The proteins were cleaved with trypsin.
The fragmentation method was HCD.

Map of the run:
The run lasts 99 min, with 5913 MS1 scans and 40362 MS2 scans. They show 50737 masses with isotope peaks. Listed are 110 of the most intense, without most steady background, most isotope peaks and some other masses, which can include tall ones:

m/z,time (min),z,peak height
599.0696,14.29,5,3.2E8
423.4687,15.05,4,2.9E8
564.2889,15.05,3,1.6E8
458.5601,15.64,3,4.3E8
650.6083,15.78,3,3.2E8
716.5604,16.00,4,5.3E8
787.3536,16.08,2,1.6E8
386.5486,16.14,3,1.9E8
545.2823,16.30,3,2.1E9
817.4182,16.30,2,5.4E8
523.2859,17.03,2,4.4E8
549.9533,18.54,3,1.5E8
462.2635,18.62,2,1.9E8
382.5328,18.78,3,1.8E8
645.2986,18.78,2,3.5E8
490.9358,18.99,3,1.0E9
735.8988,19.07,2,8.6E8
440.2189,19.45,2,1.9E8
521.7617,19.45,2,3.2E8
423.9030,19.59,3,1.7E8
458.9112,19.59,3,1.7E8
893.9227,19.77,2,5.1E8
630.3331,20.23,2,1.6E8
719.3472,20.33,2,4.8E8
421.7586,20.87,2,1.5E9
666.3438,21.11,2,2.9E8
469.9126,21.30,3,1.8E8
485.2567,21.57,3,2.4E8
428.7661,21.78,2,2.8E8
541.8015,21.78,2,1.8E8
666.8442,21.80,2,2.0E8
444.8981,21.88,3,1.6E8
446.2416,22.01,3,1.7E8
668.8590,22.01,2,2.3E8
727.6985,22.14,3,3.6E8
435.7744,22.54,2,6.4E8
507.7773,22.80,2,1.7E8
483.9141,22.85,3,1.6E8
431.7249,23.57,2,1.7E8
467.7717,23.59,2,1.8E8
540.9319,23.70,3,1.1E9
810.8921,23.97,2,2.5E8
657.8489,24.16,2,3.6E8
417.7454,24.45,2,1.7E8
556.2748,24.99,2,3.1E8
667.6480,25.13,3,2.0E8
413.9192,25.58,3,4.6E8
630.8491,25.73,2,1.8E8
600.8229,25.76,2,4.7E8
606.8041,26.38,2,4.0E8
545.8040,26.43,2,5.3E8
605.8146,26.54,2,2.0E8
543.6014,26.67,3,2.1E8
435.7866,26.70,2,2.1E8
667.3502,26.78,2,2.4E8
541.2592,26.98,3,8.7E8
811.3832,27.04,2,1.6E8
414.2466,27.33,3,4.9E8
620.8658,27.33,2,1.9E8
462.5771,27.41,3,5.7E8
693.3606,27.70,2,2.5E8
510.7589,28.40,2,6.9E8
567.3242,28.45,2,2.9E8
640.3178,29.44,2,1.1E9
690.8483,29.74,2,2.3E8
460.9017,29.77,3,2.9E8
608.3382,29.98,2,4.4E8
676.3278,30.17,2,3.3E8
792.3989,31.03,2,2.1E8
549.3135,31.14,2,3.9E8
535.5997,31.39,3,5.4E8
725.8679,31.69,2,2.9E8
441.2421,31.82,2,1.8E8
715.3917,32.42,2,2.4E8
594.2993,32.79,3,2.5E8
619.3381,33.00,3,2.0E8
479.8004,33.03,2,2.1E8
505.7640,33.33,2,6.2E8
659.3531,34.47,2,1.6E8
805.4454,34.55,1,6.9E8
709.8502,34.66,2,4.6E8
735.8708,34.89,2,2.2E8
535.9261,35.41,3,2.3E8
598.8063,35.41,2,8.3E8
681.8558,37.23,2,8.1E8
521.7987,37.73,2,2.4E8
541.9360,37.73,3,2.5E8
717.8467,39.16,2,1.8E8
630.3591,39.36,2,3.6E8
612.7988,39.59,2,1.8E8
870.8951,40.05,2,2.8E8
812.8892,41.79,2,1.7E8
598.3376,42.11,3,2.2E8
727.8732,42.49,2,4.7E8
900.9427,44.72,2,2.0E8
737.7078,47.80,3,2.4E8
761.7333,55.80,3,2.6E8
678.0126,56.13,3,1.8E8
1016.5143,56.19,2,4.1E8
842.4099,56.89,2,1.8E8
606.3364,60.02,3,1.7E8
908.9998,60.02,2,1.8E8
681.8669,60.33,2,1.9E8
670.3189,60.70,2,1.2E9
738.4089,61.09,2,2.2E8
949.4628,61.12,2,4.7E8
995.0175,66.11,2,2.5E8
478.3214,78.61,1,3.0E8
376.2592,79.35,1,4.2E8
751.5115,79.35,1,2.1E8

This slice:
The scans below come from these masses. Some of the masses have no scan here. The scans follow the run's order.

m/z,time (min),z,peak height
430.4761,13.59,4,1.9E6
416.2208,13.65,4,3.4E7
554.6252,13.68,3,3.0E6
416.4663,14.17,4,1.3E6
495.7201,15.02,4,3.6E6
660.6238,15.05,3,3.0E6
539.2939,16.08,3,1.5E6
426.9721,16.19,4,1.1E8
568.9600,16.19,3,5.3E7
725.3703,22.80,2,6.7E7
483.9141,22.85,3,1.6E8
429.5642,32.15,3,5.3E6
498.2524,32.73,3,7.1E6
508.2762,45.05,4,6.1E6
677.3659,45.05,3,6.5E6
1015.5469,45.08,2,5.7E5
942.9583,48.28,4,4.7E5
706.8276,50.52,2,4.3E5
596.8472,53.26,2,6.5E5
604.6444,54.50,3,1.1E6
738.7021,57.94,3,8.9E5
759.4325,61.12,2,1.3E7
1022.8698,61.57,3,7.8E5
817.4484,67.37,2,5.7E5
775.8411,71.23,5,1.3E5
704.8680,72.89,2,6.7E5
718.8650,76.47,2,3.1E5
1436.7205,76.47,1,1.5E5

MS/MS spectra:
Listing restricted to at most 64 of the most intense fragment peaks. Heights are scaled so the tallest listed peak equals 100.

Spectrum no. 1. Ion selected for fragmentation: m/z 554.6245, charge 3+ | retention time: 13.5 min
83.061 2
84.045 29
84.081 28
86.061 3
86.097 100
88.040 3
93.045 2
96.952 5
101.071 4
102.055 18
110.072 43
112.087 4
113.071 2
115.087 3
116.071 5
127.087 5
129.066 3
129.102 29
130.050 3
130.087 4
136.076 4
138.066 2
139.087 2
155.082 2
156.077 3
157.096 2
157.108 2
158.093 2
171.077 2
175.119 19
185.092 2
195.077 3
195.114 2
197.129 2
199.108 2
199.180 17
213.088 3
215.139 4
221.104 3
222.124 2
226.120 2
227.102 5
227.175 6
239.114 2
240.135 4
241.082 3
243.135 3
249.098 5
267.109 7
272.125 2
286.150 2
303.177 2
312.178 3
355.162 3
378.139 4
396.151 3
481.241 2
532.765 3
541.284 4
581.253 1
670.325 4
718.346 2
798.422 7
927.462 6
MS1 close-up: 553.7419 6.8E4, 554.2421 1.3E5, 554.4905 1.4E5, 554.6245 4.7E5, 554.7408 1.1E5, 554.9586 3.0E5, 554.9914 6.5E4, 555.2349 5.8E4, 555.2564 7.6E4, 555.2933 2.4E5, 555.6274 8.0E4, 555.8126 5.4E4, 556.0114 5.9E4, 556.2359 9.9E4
Interpretation: ILLEEHEKETQHR
P(correct): 99%
Alternatives: none close
Assigned peaks: imm(E-H2O) 84.045; imm(K-NH3) 84.081; imm(L/I) 86.097; imm(Q) 101.071; imm(E) 102.055; imm(H) 110.072; imm(R-NH3) 112.087; y1-H2O 157.108; y1-NH3 158.093; y1 175.119; a2 199.180; LE-CO internal 215.139; b2 227.175; EH-CO internal 239.114; LE internal 243.135; EH-H2O internal 249.098; EH internal 267.109; y2 312.178; EEH-H2O internal 378.139; EEH internal 396.151; y8²⁺ 532.765; y4 541.284; y5 670.325; y11²⁺ 718.346; y6 798.422; y7 927.462

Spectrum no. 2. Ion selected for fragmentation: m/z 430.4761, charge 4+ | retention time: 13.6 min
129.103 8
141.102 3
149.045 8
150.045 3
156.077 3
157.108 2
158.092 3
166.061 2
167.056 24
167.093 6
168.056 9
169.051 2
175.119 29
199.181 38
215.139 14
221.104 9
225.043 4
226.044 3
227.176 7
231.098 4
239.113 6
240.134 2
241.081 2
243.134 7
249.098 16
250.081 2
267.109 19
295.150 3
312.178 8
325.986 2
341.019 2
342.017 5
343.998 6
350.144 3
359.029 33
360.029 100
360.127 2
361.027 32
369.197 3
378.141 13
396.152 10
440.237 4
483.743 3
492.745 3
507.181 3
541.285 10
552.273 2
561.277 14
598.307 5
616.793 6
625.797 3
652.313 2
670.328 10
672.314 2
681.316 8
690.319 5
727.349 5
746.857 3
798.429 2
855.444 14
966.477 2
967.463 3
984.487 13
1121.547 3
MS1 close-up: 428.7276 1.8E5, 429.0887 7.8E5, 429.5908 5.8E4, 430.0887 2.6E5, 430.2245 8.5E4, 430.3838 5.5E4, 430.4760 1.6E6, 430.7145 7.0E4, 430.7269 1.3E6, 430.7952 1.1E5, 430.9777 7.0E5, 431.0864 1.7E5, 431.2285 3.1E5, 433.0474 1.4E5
Against scan 1, the neutral mass is about 57.02 Da heavier. The peaks in common include scan 1's b2, y1, y2, y4 and y5. Moved by the same mass, divided by the ion's charge: scan 1's y6 to 855.444, y7 to 984.487, y8²⁺ to 561.277, y11²⁺ to 746.857.
Interpretation: ILLEEHEK(cam)ETQHR
P(correct): 65%
Alternatives: ILLEEHE(cam)KETQHR (confidence 10%); other (confidence 25%)
The peaks do not settle the modification site.
Assigned peaks (top candidate): y1-H2O 157.108; y1-NH3 158.092; y1 175.119; a2 199.181; b2 227.176; y2-NH3 295.150; y2 312.178; EEH-H2O internal 378.141; EEH internal 396.152; y3 440.237; y7-H2O²⁺ 483.743; y7²⁺ 492.745; y4 541.285; y8-H2O²⁺ 552.273; y8²⁺ 561.277; y9-H2O²⁺ 616.793; y9²⁺ 625.797; y5-H2O 652.313; y5 670.328; y10-H2O²⁺ 681.316; y10²⁺ 690.319; y11²⁺ 746.857; y6 855.444; y7-H2O 966.477; y7-NH3 967.463; y7 984.487; y8 1121.547

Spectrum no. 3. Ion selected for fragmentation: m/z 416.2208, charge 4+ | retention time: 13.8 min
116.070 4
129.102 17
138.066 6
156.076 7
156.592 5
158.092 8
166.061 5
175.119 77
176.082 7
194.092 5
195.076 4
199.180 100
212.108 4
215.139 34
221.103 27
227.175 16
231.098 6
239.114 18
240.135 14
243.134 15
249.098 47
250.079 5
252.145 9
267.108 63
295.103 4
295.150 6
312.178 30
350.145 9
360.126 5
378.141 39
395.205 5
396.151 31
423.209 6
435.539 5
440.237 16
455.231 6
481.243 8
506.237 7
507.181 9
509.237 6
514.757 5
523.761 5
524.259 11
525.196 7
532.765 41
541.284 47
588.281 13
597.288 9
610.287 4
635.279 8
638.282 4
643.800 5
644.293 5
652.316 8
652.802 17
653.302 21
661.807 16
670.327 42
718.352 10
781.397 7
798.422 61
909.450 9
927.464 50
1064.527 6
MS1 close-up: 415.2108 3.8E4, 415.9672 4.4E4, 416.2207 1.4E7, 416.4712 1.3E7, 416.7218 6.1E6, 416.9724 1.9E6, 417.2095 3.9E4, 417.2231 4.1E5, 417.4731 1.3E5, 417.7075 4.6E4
The same neutral mass as scan 1, in a different charge state and at about the same time. Recurring here: scan 1's y1, y2, y4, y5, y6, y7, y8²⁺ and y11²⁺.
Interpretation: ILLEEHEKETQHR
P(correct): 99%
Alternatives: none close
Assigned peaks: y2²⁺ 156.592; y1-NH3 158.092; y1 175.119; a2 199.180; y3-NH3²⁺ 212.108; LE-CO internal 215.139; b2 227.175; ET internal 231.098; EH-CO internal 239.114; LE internal 243.134; EH-H2O internal 249.098; EH internal 267.108; y2-NH3 295.150; y2 312.178; EEH-H2O internal 378.141; HEK internal 395.205; EEH internal 396.151; y3-NH3 423.209; y3 440.237; y7-H2O²⁺ 455.231; LEEH internal 509.237; y8-H2O²⁺ 523.761; y4-NH3 524.259; EEHE internal 525.196; y8²⁺ 532.765; y4 541.284; y9-H2O²⁺ 588.281; y9²⁺ 597.288; y5-H2O 652.316; y10-H2O²⁺ 652.802; y5-NH3 653.302; y10²⁺ 661.807; y5 670.327; y11²⁺ 718.352; y6-NH3 781.397; y6 798.422; y7-H2O 909.450; y7 927.464; y8 1064.527

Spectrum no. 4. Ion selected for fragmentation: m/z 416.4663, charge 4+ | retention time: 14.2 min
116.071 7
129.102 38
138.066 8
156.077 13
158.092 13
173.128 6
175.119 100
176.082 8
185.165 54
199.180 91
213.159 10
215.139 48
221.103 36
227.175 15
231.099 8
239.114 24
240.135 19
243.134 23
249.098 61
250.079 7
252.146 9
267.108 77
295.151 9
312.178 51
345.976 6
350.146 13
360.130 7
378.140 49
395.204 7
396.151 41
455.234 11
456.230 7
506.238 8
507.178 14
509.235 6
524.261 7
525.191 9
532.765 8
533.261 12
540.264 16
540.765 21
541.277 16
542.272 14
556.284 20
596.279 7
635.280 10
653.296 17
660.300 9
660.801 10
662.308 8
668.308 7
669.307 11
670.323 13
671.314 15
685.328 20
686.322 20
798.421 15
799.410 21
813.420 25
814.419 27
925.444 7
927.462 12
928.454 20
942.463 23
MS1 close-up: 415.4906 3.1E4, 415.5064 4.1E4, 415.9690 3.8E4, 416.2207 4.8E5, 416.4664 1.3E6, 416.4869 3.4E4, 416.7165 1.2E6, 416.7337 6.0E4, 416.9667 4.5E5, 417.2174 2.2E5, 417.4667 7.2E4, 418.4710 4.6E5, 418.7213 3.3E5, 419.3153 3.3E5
Against scan 3, the neutral mass is about 0.98 Da heavier. Recurring here: scan 3's b2, y1 and y2. Moved by the same mass, divided by the ion's charge: that scan's y4 to 542.272, y5 to 671.314, y6 to 799.410, y7 to 928.454, y8²⁺ to 533.261.
Interpretation: ILLEEHEKETQ(deam)HR
P(correct): 98%
Alternatives: none close
Assigned peaks: y1-NH3 158.092; y1 175.119; a2 199.180; b2 227.175; y2-NH3 295.151; y2 312.178; EEH-H2O internal 378.140; HEK internal 395.204; EEH internal 396.151; LEEH internal 509.235; y4-H2O 524.261; y8²⁺ 533.261; y4 542.272; y5-H2O 653.296; y10²⁺ 662.308; y5 671.314; y6 799.410; y7 928.454

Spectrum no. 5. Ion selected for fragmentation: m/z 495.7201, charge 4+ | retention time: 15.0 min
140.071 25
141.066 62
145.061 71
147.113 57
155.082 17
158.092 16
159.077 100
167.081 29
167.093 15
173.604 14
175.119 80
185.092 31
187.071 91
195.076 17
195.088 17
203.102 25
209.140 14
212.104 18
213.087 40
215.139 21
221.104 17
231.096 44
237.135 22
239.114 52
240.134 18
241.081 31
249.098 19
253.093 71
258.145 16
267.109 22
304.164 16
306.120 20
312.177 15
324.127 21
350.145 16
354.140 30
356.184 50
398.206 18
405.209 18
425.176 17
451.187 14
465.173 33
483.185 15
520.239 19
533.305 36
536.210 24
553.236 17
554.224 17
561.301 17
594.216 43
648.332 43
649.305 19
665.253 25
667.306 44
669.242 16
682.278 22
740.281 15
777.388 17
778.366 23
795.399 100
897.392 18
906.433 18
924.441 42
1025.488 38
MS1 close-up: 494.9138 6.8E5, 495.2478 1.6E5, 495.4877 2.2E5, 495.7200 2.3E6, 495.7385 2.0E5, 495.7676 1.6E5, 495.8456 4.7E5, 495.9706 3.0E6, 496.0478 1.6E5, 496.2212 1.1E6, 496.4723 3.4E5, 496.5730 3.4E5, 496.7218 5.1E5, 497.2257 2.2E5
Interpretation: SGEETHDAQTEFDRTEK
P(correct): 90%
Alternatives: none close
Assigned peaks: b2 145.061; y1 147.113; y2-H2O 258.145; THD internal 354.140; y6²⁺ 398.206; THDA internal 425.176; ETHD internal 483.185; y4 533.305; y5 648.332; y6-H2O 777.388; y6-NH3 778.366; y6 795.399; y7-H2O 906.433; y7 924.441; y8 1025.488

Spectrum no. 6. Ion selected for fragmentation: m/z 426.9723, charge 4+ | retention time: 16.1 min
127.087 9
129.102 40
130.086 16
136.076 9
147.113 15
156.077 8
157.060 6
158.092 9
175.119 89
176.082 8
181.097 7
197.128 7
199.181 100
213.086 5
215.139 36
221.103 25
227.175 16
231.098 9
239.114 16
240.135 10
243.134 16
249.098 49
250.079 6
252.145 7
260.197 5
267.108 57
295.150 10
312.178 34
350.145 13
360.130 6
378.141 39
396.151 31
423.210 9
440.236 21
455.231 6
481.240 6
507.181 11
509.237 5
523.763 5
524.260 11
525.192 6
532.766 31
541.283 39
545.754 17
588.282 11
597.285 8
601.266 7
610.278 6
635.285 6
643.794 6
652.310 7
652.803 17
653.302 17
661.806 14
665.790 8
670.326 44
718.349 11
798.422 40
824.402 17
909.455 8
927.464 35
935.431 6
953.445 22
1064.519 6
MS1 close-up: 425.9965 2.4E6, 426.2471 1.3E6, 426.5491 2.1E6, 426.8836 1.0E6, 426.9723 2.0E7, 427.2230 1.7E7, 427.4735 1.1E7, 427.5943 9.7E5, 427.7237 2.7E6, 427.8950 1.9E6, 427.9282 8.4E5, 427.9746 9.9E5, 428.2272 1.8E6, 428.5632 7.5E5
Interpretation: unassigned

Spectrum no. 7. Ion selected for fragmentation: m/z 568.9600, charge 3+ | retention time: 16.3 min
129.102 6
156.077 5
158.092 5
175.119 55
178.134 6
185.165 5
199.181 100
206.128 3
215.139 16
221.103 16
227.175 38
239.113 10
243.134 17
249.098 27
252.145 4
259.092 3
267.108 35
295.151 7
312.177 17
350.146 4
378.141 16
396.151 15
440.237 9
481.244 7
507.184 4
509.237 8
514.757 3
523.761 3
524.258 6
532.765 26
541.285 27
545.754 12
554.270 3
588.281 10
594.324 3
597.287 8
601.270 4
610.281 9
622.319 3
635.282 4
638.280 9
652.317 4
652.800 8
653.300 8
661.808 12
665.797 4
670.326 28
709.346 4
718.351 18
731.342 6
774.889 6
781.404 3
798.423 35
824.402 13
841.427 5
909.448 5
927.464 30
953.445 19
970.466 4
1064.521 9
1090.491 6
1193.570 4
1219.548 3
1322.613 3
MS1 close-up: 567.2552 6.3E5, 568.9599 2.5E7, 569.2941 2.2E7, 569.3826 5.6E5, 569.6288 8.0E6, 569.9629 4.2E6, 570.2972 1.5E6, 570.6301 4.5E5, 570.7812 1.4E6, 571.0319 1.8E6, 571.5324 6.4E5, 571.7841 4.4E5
Interpretation: none found

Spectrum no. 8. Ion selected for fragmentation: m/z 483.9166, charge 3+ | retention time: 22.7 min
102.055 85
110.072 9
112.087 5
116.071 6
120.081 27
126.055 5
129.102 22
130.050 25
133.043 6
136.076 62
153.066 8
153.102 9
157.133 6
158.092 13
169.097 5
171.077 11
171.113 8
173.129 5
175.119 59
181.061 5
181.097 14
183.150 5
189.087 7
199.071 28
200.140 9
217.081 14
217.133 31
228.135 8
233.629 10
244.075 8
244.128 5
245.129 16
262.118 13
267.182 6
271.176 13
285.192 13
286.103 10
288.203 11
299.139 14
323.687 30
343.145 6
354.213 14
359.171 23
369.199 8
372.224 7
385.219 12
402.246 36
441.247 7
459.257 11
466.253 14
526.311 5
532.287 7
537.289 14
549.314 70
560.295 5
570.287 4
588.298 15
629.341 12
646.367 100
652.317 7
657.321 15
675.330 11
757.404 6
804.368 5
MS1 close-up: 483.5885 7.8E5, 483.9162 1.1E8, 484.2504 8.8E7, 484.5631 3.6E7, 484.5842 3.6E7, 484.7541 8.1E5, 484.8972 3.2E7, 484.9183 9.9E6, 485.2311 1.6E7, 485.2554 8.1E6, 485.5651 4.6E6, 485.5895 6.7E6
Interpretation: KGVSSESEPFNLR
P(correct): 99%
Alternatives: none close
Assigned peaks: imm(E) 102.055; imm(R-NH3) 112.087; imm(F) 120.081; y1-NH3 158.092; b2-NH3 169.097; y1 175.119; SE-CO internal 189.087; SE-H2O internal 199.071; NL-CO internal 200.140; SE internal 217.081; PF-CO internal 217.133; NL internal 228.135; GVS internal 244.128; PF internal 245.129; FN internal 262.118; b3-H2O 267.182; y2-NH3 271.176; b3 285.192; y2 288.203; y5²⁺ 323.687; b4-H2O 354.213; PFN internal 359.171; b4 372.224; y3-NH3 385.219; y3 402.246; b5-H2O 441.247; b5 459.257; y4-NH3 532.287; y4 549.314; b6-H2O 570.287; b6 588.298; y5-NH3 629.341; y5 646.367; y12-H2O²⁺ 652.317; b7-H2O 657.321; b7 675.330; y6-H2O 757.404; b8 804.368

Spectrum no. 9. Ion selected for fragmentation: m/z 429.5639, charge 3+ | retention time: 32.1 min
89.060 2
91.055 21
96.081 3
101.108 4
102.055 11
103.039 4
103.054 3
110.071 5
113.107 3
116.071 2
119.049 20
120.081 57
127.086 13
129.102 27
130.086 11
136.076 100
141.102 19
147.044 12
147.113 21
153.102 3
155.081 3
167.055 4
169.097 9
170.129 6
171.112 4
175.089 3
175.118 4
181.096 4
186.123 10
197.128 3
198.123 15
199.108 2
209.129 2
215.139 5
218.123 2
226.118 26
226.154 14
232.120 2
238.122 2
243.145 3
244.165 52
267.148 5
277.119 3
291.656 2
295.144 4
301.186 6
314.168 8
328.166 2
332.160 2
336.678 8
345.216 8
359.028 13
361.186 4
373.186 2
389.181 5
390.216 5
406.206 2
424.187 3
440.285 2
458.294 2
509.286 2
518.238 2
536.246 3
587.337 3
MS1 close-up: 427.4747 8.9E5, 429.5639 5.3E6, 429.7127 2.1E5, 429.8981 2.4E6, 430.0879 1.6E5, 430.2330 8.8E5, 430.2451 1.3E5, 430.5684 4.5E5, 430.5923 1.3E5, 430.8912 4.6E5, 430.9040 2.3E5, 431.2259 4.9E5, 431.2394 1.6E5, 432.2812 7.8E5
Interpretation: YGK(cam)FFEITPK
P(correct): 40%
Alternatives: (cam)-YGKFFEITPK (confidence 35%); other (confidence 25%)
The peaks do not settle the modification site.
Assigned peaks (top candidate): imm(K) 101.108; imm(E) 102.055; imm(F) 120.081; y1-H2O 129.102; y1-NH3 130.086; imm(Y) 136.076; y1 147.113; TP-CO internal 171.112; TP-H2O internal 181.096; IT-H2O internal 197.128; TP internal 199.108; IT internal 215.139; y2-H2O 226.154; GK(cam) internal 243.145; y2 244.165; FF-CO internal 267.148; FE internal 277.119; FF internal 295.144; y3 345.216; b3-NH3 389.181; b3 406.206; FFE internal 424.187; y4-H2O 440.285; y4 458.294; b4-NH3 536.246; y5 587.337

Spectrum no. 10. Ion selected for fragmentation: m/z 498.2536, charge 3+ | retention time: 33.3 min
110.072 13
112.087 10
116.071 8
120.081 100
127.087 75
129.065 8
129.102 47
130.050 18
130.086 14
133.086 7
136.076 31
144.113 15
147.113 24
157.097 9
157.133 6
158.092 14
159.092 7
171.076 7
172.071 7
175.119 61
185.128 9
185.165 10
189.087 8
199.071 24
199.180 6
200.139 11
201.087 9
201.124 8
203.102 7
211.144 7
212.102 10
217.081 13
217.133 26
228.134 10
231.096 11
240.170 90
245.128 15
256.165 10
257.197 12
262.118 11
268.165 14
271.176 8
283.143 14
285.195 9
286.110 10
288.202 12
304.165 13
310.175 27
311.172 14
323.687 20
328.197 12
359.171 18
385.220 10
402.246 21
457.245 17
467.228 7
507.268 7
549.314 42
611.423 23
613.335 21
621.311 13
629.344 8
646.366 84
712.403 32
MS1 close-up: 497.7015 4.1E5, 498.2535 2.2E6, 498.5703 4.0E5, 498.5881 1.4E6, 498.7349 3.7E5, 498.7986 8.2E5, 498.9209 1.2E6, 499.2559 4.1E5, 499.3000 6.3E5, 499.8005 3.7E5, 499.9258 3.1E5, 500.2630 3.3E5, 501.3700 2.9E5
Interpretation: K(carb)GVSSESEPFNLR
P(correct): 45%
Alternatives: (carb)-KGVSSESEPFNLR (confidence 40%); other (confidence 15%)
The peaks do not settle the modification site.
Assigned peaks (top candidate): imm(R-NH3) 112.087; imm(F) 120.081; a1 144.113; y1-NH3 158.092; y1 175.119; b2-NH3 212.102; y2-NH3 271.176; y2 288.202; b3-NH3 311.172; y5²⁺ 323.687; b3 328.197; PFN internal 359.171; y3-NH3 385.220; y3 402.246; y4 549.314; y5-NH3 629.344; y5 646.366

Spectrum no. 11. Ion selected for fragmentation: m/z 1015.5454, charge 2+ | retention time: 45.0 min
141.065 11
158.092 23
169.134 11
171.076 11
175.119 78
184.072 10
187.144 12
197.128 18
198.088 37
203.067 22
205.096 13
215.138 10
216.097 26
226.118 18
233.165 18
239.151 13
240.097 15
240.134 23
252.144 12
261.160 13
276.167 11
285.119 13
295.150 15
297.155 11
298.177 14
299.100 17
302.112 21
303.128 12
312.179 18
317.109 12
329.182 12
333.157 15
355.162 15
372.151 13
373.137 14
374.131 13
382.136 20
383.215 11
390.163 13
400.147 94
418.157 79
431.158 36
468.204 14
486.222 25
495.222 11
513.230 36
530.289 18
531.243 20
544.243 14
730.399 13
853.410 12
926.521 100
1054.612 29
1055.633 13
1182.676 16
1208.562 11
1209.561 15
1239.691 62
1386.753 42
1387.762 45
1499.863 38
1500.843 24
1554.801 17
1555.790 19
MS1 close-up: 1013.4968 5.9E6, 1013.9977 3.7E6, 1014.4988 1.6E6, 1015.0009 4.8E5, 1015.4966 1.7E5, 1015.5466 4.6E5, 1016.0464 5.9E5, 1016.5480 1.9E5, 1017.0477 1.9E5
Interpretation: DSNTLLFGQKPVTVFAHR
P(correct): 99%
Alternatives: none close
Assigned peaks: y1-NH3 158.092; PV-CO internal 169.134; y1 175.119; TL-CO internal 187.144; PV internal 197.128; NT-H2O internal 198.088; b2 203.067; FG internal 205.096; TL internal 215.138; NT internal 216.097; LF-CO internal 233.165; LF internal 261.160; SNT-H2O internal 285.119; y2-NH3 295.150; PVT internal 298.177; b3-H2O 299.100; SNT internal 303.128; y2 312.179; b3 317.109; NTL internal 329.182; FGQ internal 333.157; y3 383.215; a4 390.163; b4-H2O 400.147; b4 418.157; b5-H2O 513.230; y4 530.289; b5 531.243; y6 730.399; y8 926.521; y9 1054.612; y10 1182.676; y11 1239.691; y12 1386.753; y12+i 1387.762; y13 1499.863

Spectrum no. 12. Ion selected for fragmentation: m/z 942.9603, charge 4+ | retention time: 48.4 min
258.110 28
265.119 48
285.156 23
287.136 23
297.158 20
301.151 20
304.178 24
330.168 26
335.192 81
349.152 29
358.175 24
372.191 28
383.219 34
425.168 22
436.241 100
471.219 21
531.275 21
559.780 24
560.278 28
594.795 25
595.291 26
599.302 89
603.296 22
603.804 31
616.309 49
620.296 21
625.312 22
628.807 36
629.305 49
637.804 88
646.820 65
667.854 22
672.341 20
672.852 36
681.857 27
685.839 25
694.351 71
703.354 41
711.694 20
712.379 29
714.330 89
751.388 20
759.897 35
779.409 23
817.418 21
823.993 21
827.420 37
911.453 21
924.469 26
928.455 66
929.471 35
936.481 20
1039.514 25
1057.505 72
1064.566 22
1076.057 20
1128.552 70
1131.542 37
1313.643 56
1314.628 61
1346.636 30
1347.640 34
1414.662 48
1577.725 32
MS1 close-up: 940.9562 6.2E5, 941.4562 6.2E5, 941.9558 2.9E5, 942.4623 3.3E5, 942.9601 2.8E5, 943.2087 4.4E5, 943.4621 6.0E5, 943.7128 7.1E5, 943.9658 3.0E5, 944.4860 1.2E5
Interpretation: HALKHMK(hib)EGSSIINSTSVNAYTGQAETLDYTSTK
P(correct): 20%
Alternatives: HALK(hib)HMKEGSSIINSTSVNAYTGQAETLDYTSTK (confidence 15%); other (confidence 65%)
The peaks do not settle the modification site.
Assigned peaks (top candidate): YT internal 265.119; VNA internal 285.156; TGQ internal 287.136; SVN internal 301.151; b3-H2O 304.178; TLD internal 330.168; y3 335.192; y6-NH3²⁺ 349.152; TGQA internal 358.175; y4 436.241; b8²⁺ 531.275; b10-NH3²⁺ 594.795; b10-NH3²⁺+i 595.291; y5 599.302; y11-NH3²⁺ 620.296; y11²⁺ 628.807; y11²⁺+i 629.305; b11²⁺ 646.820; b12-H2O²⁺ 694.351; b12²⁺ 703.354; y6 714.330; b13-NH3²⁺ 751.388; b13²⁺ 759.897; y7 827.420; y8-NH3 911.453; y8 928.455; y9-H2O 1039.514; y9 1057.505; y10 1128.552; y12 1313.643; y13 1414.662; y14 1577.725

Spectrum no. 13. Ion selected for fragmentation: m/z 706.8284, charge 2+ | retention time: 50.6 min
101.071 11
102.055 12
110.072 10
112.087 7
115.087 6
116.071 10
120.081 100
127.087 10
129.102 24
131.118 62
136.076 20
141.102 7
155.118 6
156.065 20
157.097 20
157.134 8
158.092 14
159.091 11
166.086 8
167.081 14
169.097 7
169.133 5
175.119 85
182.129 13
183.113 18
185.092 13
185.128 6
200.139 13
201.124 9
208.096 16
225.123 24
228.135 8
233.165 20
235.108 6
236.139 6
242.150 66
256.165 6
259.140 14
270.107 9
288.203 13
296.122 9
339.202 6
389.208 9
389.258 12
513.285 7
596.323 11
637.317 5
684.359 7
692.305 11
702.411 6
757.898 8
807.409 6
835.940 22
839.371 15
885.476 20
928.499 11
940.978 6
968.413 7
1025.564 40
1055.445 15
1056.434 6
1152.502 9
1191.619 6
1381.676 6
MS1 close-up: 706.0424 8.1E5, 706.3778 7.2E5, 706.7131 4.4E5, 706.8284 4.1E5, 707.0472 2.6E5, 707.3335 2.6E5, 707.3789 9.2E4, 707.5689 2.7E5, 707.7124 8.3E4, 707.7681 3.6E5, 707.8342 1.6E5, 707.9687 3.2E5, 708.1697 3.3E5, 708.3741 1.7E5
Interpretation: FLPSEFGMDVDR
P(correct): 98%
Alternatives: none close
Assigned peaks: imm(E) 102.055; imm(R-NH3) 112.087; imm(F) 120.081; y1-NH3 158.092; y1 175.119; a2 233.165; y6 692.305; y7 839.371; y8 968.413; y9 1055.445; y10 1152.502

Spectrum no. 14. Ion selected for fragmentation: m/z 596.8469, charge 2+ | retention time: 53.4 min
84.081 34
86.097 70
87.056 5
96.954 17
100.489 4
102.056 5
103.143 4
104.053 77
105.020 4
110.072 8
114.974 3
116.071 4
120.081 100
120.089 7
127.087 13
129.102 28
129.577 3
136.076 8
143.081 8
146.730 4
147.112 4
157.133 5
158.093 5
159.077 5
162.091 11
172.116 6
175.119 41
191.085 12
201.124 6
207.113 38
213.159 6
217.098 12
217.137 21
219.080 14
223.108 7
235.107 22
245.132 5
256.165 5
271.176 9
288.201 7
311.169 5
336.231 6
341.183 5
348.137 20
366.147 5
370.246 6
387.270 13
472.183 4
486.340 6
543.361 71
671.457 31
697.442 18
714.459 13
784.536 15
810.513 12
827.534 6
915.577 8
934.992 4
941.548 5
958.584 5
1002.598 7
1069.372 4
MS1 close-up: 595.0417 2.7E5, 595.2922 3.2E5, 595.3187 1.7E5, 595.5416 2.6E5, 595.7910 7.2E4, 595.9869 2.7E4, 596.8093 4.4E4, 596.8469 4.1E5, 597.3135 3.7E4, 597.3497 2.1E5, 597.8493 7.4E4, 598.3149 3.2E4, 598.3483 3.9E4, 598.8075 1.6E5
Interpretation: FSMLK(carb)GVVLR
P(correct): 90%
Alternatives: none close
Assigned peaks: imm(L/I) 86.097; imm(M) 104.053; imm(F) 120.081; y1-NH3 158.093; y1 175.119; SM-CO internal 191.085; a2 207.113; VL internal 213.159; b2-H2O 217.098; ML-CO internal 217.137; SM internal 219.080; b2 235.107; ML internal 245.132; GVV internal 256.165; y2-NH3 271.176; y2 288.201; b3-H2O 348.137; b3 366.147; y3-NH3 370.246; y3 387.270; y4 486.340; y5 543.361; y6 714.459; y7-NH3 810.513; y8 958.584

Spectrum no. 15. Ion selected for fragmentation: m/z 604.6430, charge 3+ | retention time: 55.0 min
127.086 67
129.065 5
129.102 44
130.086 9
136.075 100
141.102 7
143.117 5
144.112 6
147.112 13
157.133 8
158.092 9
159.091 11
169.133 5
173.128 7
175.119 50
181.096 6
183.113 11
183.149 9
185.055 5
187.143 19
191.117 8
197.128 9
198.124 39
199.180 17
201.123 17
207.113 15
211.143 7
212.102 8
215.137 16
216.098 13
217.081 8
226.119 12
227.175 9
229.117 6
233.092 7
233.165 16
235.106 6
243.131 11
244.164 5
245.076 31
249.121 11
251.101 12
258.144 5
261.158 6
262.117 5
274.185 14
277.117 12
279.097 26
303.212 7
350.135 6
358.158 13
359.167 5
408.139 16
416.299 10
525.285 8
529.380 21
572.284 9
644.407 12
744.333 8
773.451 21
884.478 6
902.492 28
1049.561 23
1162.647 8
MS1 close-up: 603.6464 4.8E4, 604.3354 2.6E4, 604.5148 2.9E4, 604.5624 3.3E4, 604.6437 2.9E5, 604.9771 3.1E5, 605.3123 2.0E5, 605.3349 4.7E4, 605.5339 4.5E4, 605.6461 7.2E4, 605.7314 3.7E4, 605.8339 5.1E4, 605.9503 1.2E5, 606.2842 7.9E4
Interpretation: K(carb)AYDELFEEDLLKR
P(correct): 50%
Alternatives: (carb)-KAYDELFEEDLLKR (confidence 5%); other (confidence 45%)
The peaks do not settle the modification site.
Assigned peaks (top candidate): imm(Y) 136.075; a1 144.112; y1-NH3 158.092; y1 175.119; b2-NH3 226.119; y2 303.212; AYD internal 350.135; DEL internal 358.158; YDE internal 408.139; y3 416.299; y8²⁺ 525.285; y4 529.380; y5 644.407; y6 773.451; y7-H2O 884.478; y7 902.492; y8 1049.561; y9 1162.647

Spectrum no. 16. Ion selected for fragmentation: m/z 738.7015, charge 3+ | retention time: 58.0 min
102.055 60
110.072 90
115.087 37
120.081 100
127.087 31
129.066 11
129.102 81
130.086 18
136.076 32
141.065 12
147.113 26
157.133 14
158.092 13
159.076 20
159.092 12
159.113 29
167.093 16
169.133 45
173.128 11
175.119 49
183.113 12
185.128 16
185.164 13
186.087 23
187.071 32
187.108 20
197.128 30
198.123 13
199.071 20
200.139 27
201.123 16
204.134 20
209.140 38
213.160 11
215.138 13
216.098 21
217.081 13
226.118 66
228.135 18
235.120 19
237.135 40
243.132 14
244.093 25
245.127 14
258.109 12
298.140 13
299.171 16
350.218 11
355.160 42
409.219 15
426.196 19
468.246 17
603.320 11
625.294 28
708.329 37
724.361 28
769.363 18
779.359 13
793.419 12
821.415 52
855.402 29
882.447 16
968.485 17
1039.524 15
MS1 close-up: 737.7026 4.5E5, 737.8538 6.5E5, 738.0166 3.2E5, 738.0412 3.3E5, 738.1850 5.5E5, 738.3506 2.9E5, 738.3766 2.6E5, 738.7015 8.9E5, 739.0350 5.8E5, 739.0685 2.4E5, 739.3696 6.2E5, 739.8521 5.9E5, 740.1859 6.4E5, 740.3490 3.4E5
Interpretation: HVIENDLPQEALMVSEFSR
P(correct): 99%
Alternatives: none close
Assigned peaks: imm(E) 102.055; imm(H) 110.072; imm(F) 120.081; y1-NH3 158.092; y1 175.119; a2 209.140; b2 237.135; y2-NH3 245.127; b3 350.218; PQE internal 355.160; y3 409.219; PQEA internal 426.196; LPQE internal 468.246; y5 625.294; b6 708.329; y6 724.361; a7 793.419; b7 821.415; y7 855.402; y8 968.485; y9 1039.524

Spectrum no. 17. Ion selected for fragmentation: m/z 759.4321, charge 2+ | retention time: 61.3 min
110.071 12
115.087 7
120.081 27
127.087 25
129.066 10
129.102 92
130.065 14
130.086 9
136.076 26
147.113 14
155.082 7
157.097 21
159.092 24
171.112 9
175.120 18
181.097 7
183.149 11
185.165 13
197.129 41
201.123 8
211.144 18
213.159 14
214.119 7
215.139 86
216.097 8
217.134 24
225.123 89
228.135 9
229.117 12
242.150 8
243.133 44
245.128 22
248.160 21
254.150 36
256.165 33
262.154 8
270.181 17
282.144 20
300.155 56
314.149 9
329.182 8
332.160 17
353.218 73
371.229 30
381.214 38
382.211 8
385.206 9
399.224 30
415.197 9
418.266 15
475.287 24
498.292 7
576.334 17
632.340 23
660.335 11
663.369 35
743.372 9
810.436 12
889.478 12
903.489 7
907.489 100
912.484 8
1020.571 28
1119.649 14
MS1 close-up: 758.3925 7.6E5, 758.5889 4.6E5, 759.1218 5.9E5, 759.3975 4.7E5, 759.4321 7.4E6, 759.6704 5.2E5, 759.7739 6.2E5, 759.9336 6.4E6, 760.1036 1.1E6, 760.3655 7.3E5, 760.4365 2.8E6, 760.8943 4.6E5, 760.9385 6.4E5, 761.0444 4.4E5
Interpretation: ELGVVLPFSTGGLTK
P(correct): 99%
Alternatives: none close
Assigned peaks: imm(F) 120.081; y1-H2O 129.102; y1-NH3 130.086; y1 147.113; GV internal 157.097; LG internal 171.112; LP-CO internal 183.149; VL-CO internal 185.165; LP internal 211.144; VL internal 213.159; a2 215.139; TGG internal 216.097; PF-CO internal 217.134; b2-H2O 225.123; GGL internal 228.135; b2 243.133; PF internal 245.128; y2 248.160; GVV internal 256.165; LGV internal 270.181; b3-H2O 282.144; b3 300.155; PFS-H2O internal 314.149; TGGL internal 329.182; PFS internal 332.160; a4 371.229; b4-H2O 381.214; b4 399.224; y4 418.266; y5 475.287; b5 498.292; y6 576.334; y7 663.369; y8 810.436; y9-H2O 889.478; y9 907.489; y10 1020.571; y11 1119.649

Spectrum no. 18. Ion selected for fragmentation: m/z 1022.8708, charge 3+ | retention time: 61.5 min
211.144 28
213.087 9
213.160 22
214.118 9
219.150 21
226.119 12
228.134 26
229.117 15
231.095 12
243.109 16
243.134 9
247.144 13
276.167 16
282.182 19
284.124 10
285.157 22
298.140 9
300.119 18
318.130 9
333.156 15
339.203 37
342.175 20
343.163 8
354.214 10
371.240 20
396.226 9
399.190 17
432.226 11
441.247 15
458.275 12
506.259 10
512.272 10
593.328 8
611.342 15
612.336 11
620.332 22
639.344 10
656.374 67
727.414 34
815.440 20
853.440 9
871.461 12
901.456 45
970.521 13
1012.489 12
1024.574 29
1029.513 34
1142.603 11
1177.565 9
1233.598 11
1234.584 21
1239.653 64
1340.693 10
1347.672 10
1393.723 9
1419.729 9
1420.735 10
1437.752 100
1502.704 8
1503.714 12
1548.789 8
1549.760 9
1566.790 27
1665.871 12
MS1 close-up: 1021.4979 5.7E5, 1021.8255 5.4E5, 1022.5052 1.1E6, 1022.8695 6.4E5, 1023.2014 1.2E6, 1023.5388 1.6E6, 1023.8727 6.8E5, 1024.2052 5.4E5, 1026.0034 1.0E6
Interpretation: IVTESVGGQVVGQFVEPTPLQC(pam)APTSPVR
P(correct): 90%
Alternatives: none close
Assigned peaks: PL internal 211.144; b2 213.160; VGG internal 214.118; FV-CO internal 219.150; QV internal 228.134; VE internal 229.117; GGQ internal 243.109; FV internal 247.144; GQV internal 285.157; TES-H2O internal 300.119; TES internal 318.130; GQF internal 333.156; PLQ internal 339.203; VGGQ internal 342.175; y3-NH3 354.214; y3 371.240; VGQF internal 432.226; y4-NH3 441.247; y4 458.275; y9-H2O²⁺ 506.259; b5-H2O 512.272; b6-H2O 611.342; y11²⁺ 620.332; y6-NH3 639.344; y6 656.374; y7 727.414; b9-H2O 853.440; b9 871.461; y8 901.456; b10 970.521; y9-NH3 1012.489; y9 1029.513; y10 1142.603; y11 1239.653; y12 1340.693; y13-H2O 1419.729; y13-NH3 1420.735; y13 1437.752; y14-H2O 1548.789; y14-NH3 1549.760; y14 1566.790; y15 1665.871

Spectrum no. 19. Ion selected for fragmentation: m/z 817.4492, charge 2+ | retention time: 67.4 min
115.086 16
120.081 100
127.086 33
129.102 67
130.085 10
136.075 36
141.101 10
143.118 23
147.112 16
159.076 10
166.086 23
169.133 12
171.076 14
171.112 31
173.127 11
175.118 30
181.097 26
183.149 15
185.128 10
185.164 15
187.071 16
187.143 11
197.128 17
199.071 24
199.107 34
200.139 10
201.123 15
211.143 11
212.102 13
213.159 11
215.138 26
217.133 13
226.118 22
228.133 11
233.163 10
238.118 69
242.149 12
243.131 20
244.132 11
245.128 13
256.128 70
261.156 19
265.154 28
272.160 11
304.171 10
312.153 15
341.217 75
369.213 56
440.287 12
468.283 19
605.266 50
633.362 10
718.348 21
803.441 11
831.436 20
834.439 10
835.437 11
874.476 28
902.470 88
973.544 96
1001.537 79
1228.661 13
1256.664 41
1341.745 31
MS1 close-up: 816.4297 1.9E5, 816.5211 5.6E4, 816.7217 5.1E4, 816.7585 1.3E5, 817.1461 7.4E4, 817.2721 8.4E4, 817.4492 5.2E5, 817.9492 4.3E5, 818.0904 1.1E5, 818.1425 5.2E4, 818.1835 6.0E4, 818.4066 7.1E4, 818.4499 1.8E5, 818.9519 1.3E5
Interpretation: FREGDIIAVPTGIVF
P(correct): 99%
Alternatives: none close
Assigned peaks: imm(F) 120.081; y1 166.086; PTG-H2O internal 238.118; PTG internal 256.128; y2 265.154; TGI internal 272.160; AVPT internal 369.213; PTGIV internal 468.283; b5 605.266; y6 633.362; b6 718.348; a7 803.441; b7 831.436; a8 874.476; b8 902.470; a9 973.544; b9 1001.537; a12 1228.661; b12 1256.664

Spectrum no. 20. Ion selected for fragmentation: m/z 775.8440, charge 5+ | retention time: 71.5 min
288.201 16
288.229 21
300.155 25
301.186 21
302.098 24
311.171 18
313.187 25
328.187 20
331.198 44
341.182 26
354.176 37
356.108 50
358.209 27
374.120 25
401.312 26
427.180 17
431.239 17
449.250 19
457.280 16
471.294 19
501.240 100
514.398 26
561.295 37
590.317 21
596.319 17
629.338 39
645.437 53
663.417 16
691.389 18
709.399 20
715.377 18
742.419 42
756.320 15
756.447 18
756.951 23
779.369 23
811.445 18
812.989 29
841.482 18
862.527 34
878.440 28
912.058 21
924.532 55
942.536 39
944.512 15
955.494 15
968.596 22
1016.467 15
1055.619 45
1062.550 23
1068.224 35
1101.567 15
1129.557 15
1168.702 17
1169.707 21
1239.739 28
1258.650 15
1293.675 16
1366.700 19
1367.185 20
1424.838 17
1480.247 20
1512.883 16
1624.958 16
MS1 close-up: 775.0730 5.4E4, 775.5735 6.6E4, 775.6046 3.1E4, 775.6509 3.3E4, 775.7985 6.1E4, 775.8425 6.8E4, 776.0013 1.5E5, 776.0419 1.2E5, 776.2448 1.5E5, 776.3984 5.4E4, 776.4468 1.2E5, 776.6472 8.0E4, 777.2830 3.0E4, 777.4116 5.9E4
Interpretation: SKPHTIFLPQQTDADFILVVLSGKAILTVLKPNDR
P(correct): 99%
Alternatives: none close
Assigned peaks: DAD internal 302.098; b3 313.187; PQQ internal 354.176; FLP internal 358.209; PHTI internal 449.250; IFLP internal 471.294; y4 501.240; PHTIF internal 596.319; y5 629.338; PHTIFL internal 709.399; y6 742.419; y14²⁺ 756.447; y14²⁺+i 756.951; b7 811.445; y15²⁺ 812.989; y7 841.482; y16²⁺ 862.527; y17²⁺ 912.058; b8 924.532; y8 942.536; y18²⁺ 968.596; y9 1055.619; y10 1168.702; y10+i 1169.707; y11 1239.739; y15 1624.958

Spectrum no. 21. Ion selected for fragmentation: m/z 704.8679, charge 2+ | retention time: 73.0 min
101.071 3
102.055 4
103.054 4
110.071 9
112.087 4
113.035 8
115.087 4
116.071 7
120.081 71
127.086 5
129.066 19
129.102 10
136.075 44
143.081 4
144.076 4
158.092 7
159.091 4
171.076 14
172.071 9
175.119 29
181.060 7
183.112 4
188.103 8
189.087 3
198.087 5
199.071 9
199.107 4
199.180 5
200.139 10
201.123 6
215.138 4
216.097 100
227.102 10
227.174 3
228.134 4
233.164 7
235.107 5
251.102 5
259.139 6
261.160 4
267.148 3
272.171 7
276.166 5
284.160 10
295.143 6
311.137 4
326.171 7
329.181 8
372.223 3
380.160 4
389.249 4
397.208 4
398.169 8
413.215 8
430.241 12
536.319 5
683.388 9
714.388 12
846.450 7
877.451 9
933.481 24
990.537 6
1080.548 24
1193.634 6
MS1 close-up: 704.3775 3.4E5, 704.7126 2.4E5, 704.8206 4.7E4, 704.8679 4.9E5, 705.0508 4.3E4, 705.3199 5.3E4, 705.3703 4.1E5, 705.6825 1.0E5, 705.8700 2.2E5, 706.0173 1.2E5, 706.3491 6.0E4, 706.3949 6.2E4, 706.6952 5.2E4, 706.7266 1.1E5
Interpretation: TNIFSYFFLTR
P(correct): 99%
Alternatives: none close
Assigned peaks: imm(R-NH3) 112.087; imm(F) 120.081; imm(Y) 136.075; y1-NH3 158.092; y1 175.119; a2 188.103; b2-H2O 198.087; b2-NH3 199.071; NI-CO internal 200.139; LT internal 215.138; b2 216.097; NI internal 228.134; IF-CO internal 233.164; FS internal 235.107; SY internal 251.102; y2-NH3 259.139; IF internal 261.160; FF-CO internal 267.148; y2 276.166; FF internal 295.143; YF internal 311.137; b3 329.181; y3-NH3 372.223; FSY-H2O internal 380.160; y3 389.249; FSY internal 398.169; y4 536.319; y5 683.388; y6 846.450; y7 933.481; y8 1080.548; y9 1193.634

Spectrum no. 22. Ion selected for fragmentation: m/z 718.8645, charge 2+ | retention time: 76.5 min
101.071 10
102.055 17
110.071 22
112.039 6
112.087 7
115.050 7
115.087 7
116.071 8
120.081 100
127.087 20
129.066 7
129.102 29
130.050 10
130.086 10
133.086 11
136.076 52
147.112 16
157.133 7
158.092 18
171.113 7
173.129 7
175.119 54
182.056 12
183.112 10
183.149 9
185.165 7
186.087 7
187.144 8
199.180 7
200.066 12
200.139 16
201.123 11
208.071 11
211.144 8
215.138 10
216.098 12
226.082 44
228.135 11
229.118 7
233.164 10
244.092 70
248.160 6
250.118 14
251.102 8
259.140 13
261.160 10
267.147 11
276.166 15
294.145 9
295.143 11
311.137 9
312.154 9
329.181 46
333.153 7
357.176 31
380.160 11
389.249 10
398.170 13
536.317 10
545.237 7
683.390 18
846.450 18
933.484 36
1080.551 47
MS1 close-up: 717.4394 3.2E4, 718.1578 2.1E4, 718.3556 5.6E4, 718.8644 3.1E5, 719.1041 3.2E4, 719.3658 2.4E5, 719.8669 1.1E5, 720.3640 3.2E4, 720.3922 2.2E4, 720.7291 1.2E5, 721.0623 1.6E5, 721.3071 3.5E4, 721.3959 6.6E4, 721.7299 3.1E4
Compared with scan 21, the neutral mass is about 27.99 Da heavier. The peaks in common include that scan's y1, y2, y3, y4, y5, y6, y7 and y8. Shifted by that mass: that scan's b2 to 244.092, b3 to 357.176.
Interpretation: (fo)-TNIFSYFFLTR
P(correct): 90%
Alternatives: none close
Assigned peaks: a1 102.055; imm(R-NH3) 112.087; imm(F) 120.081; b1 130.050; imm(Y) 136.076; y1-NH3 158.092; y1 175.119; LT-CO internal 187.144; NI-CO internal 200.139; LT internal 215.138; a2 216.098; b2-H2O 226.082; NI internal 228.135; IF-CO internal 233.164; b2 244.092; SY internal 251.102; y2-NH3 259.140; IF internal 261.160; FF-CO internal 267.147; y2 276.166; FF internal 295.143; YF internal 311.137; a3 329.181; b3 357.176; FSY-H2O internal 380.160; y3 389.249; FSY internal 398.170; y4 536.317; FSYF internal 545.237; y5 683.390; y6 846.450; y7 933.484; y8 1080.551

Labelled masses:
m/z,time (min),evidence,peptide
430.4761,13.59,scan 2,ILLEEHEK(cam)ETQHR (uncertain)
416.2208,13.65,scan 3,ILLEEHEKETQHR
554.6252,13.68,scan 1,ILLEEHEKETQHR
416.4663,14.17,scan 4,ILLEEHEKETQ(deam)HR
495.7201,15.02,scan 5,SGEETHDAQTEFDRTEK
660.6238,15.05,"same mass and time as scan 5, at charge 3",SGEETHDAQTEFDRTEK
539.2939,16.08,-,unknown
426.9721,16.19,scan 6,unknown
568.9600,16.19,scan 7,unknown
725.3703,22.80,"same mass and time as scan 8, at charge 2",KGVSSESEPFNLR
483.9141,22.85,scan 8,KGVSSESEPFNLR
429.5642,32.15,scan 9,YGK(cam)FFEITPK (only a guess)
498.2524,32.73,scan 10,K(carb)GVSSESEPFNLR (site uncertain)
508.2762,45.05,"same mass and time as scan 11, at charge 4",DSNTLLFGQKPVTVFAHR
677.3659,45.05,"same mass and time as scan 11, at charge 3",DSNTLLFGQKPVTVFAHR
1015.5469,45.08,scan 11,DSNTLLFGQKPVTVFAHR
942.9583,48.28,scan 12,HALKHMK(hib)EGSSIINSTSVNAYTGQAETLDYTSTK (only a guess)
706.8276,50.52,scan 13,FLPSEFGMDVDR
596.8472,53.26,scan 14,FSMLK(carb)GVVLR
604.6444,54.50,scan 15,K(carb)AYDELFEEDLLKR (uncertain)
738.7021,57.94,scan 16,HVIENDLPQEALMVSEFSR
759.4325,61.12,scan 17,ELGVVLPFSTGGLTK
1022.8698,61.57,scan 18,IVTESVGGQVVGQFVEPTPLQC(pam)APTSPVR
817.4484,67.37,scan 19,FREGDIIAVPTGIVF
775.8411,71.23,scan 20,SKPHTIFLPQQTDADFILVVLSGKAILTVLKPNDR
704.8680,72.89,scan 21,TNIFSYFFLTR
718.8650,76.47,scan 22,(fo)-TNIFSYFFLTR
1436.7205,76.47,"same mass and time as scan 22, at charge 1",(fo)-TNIFSYFFLTR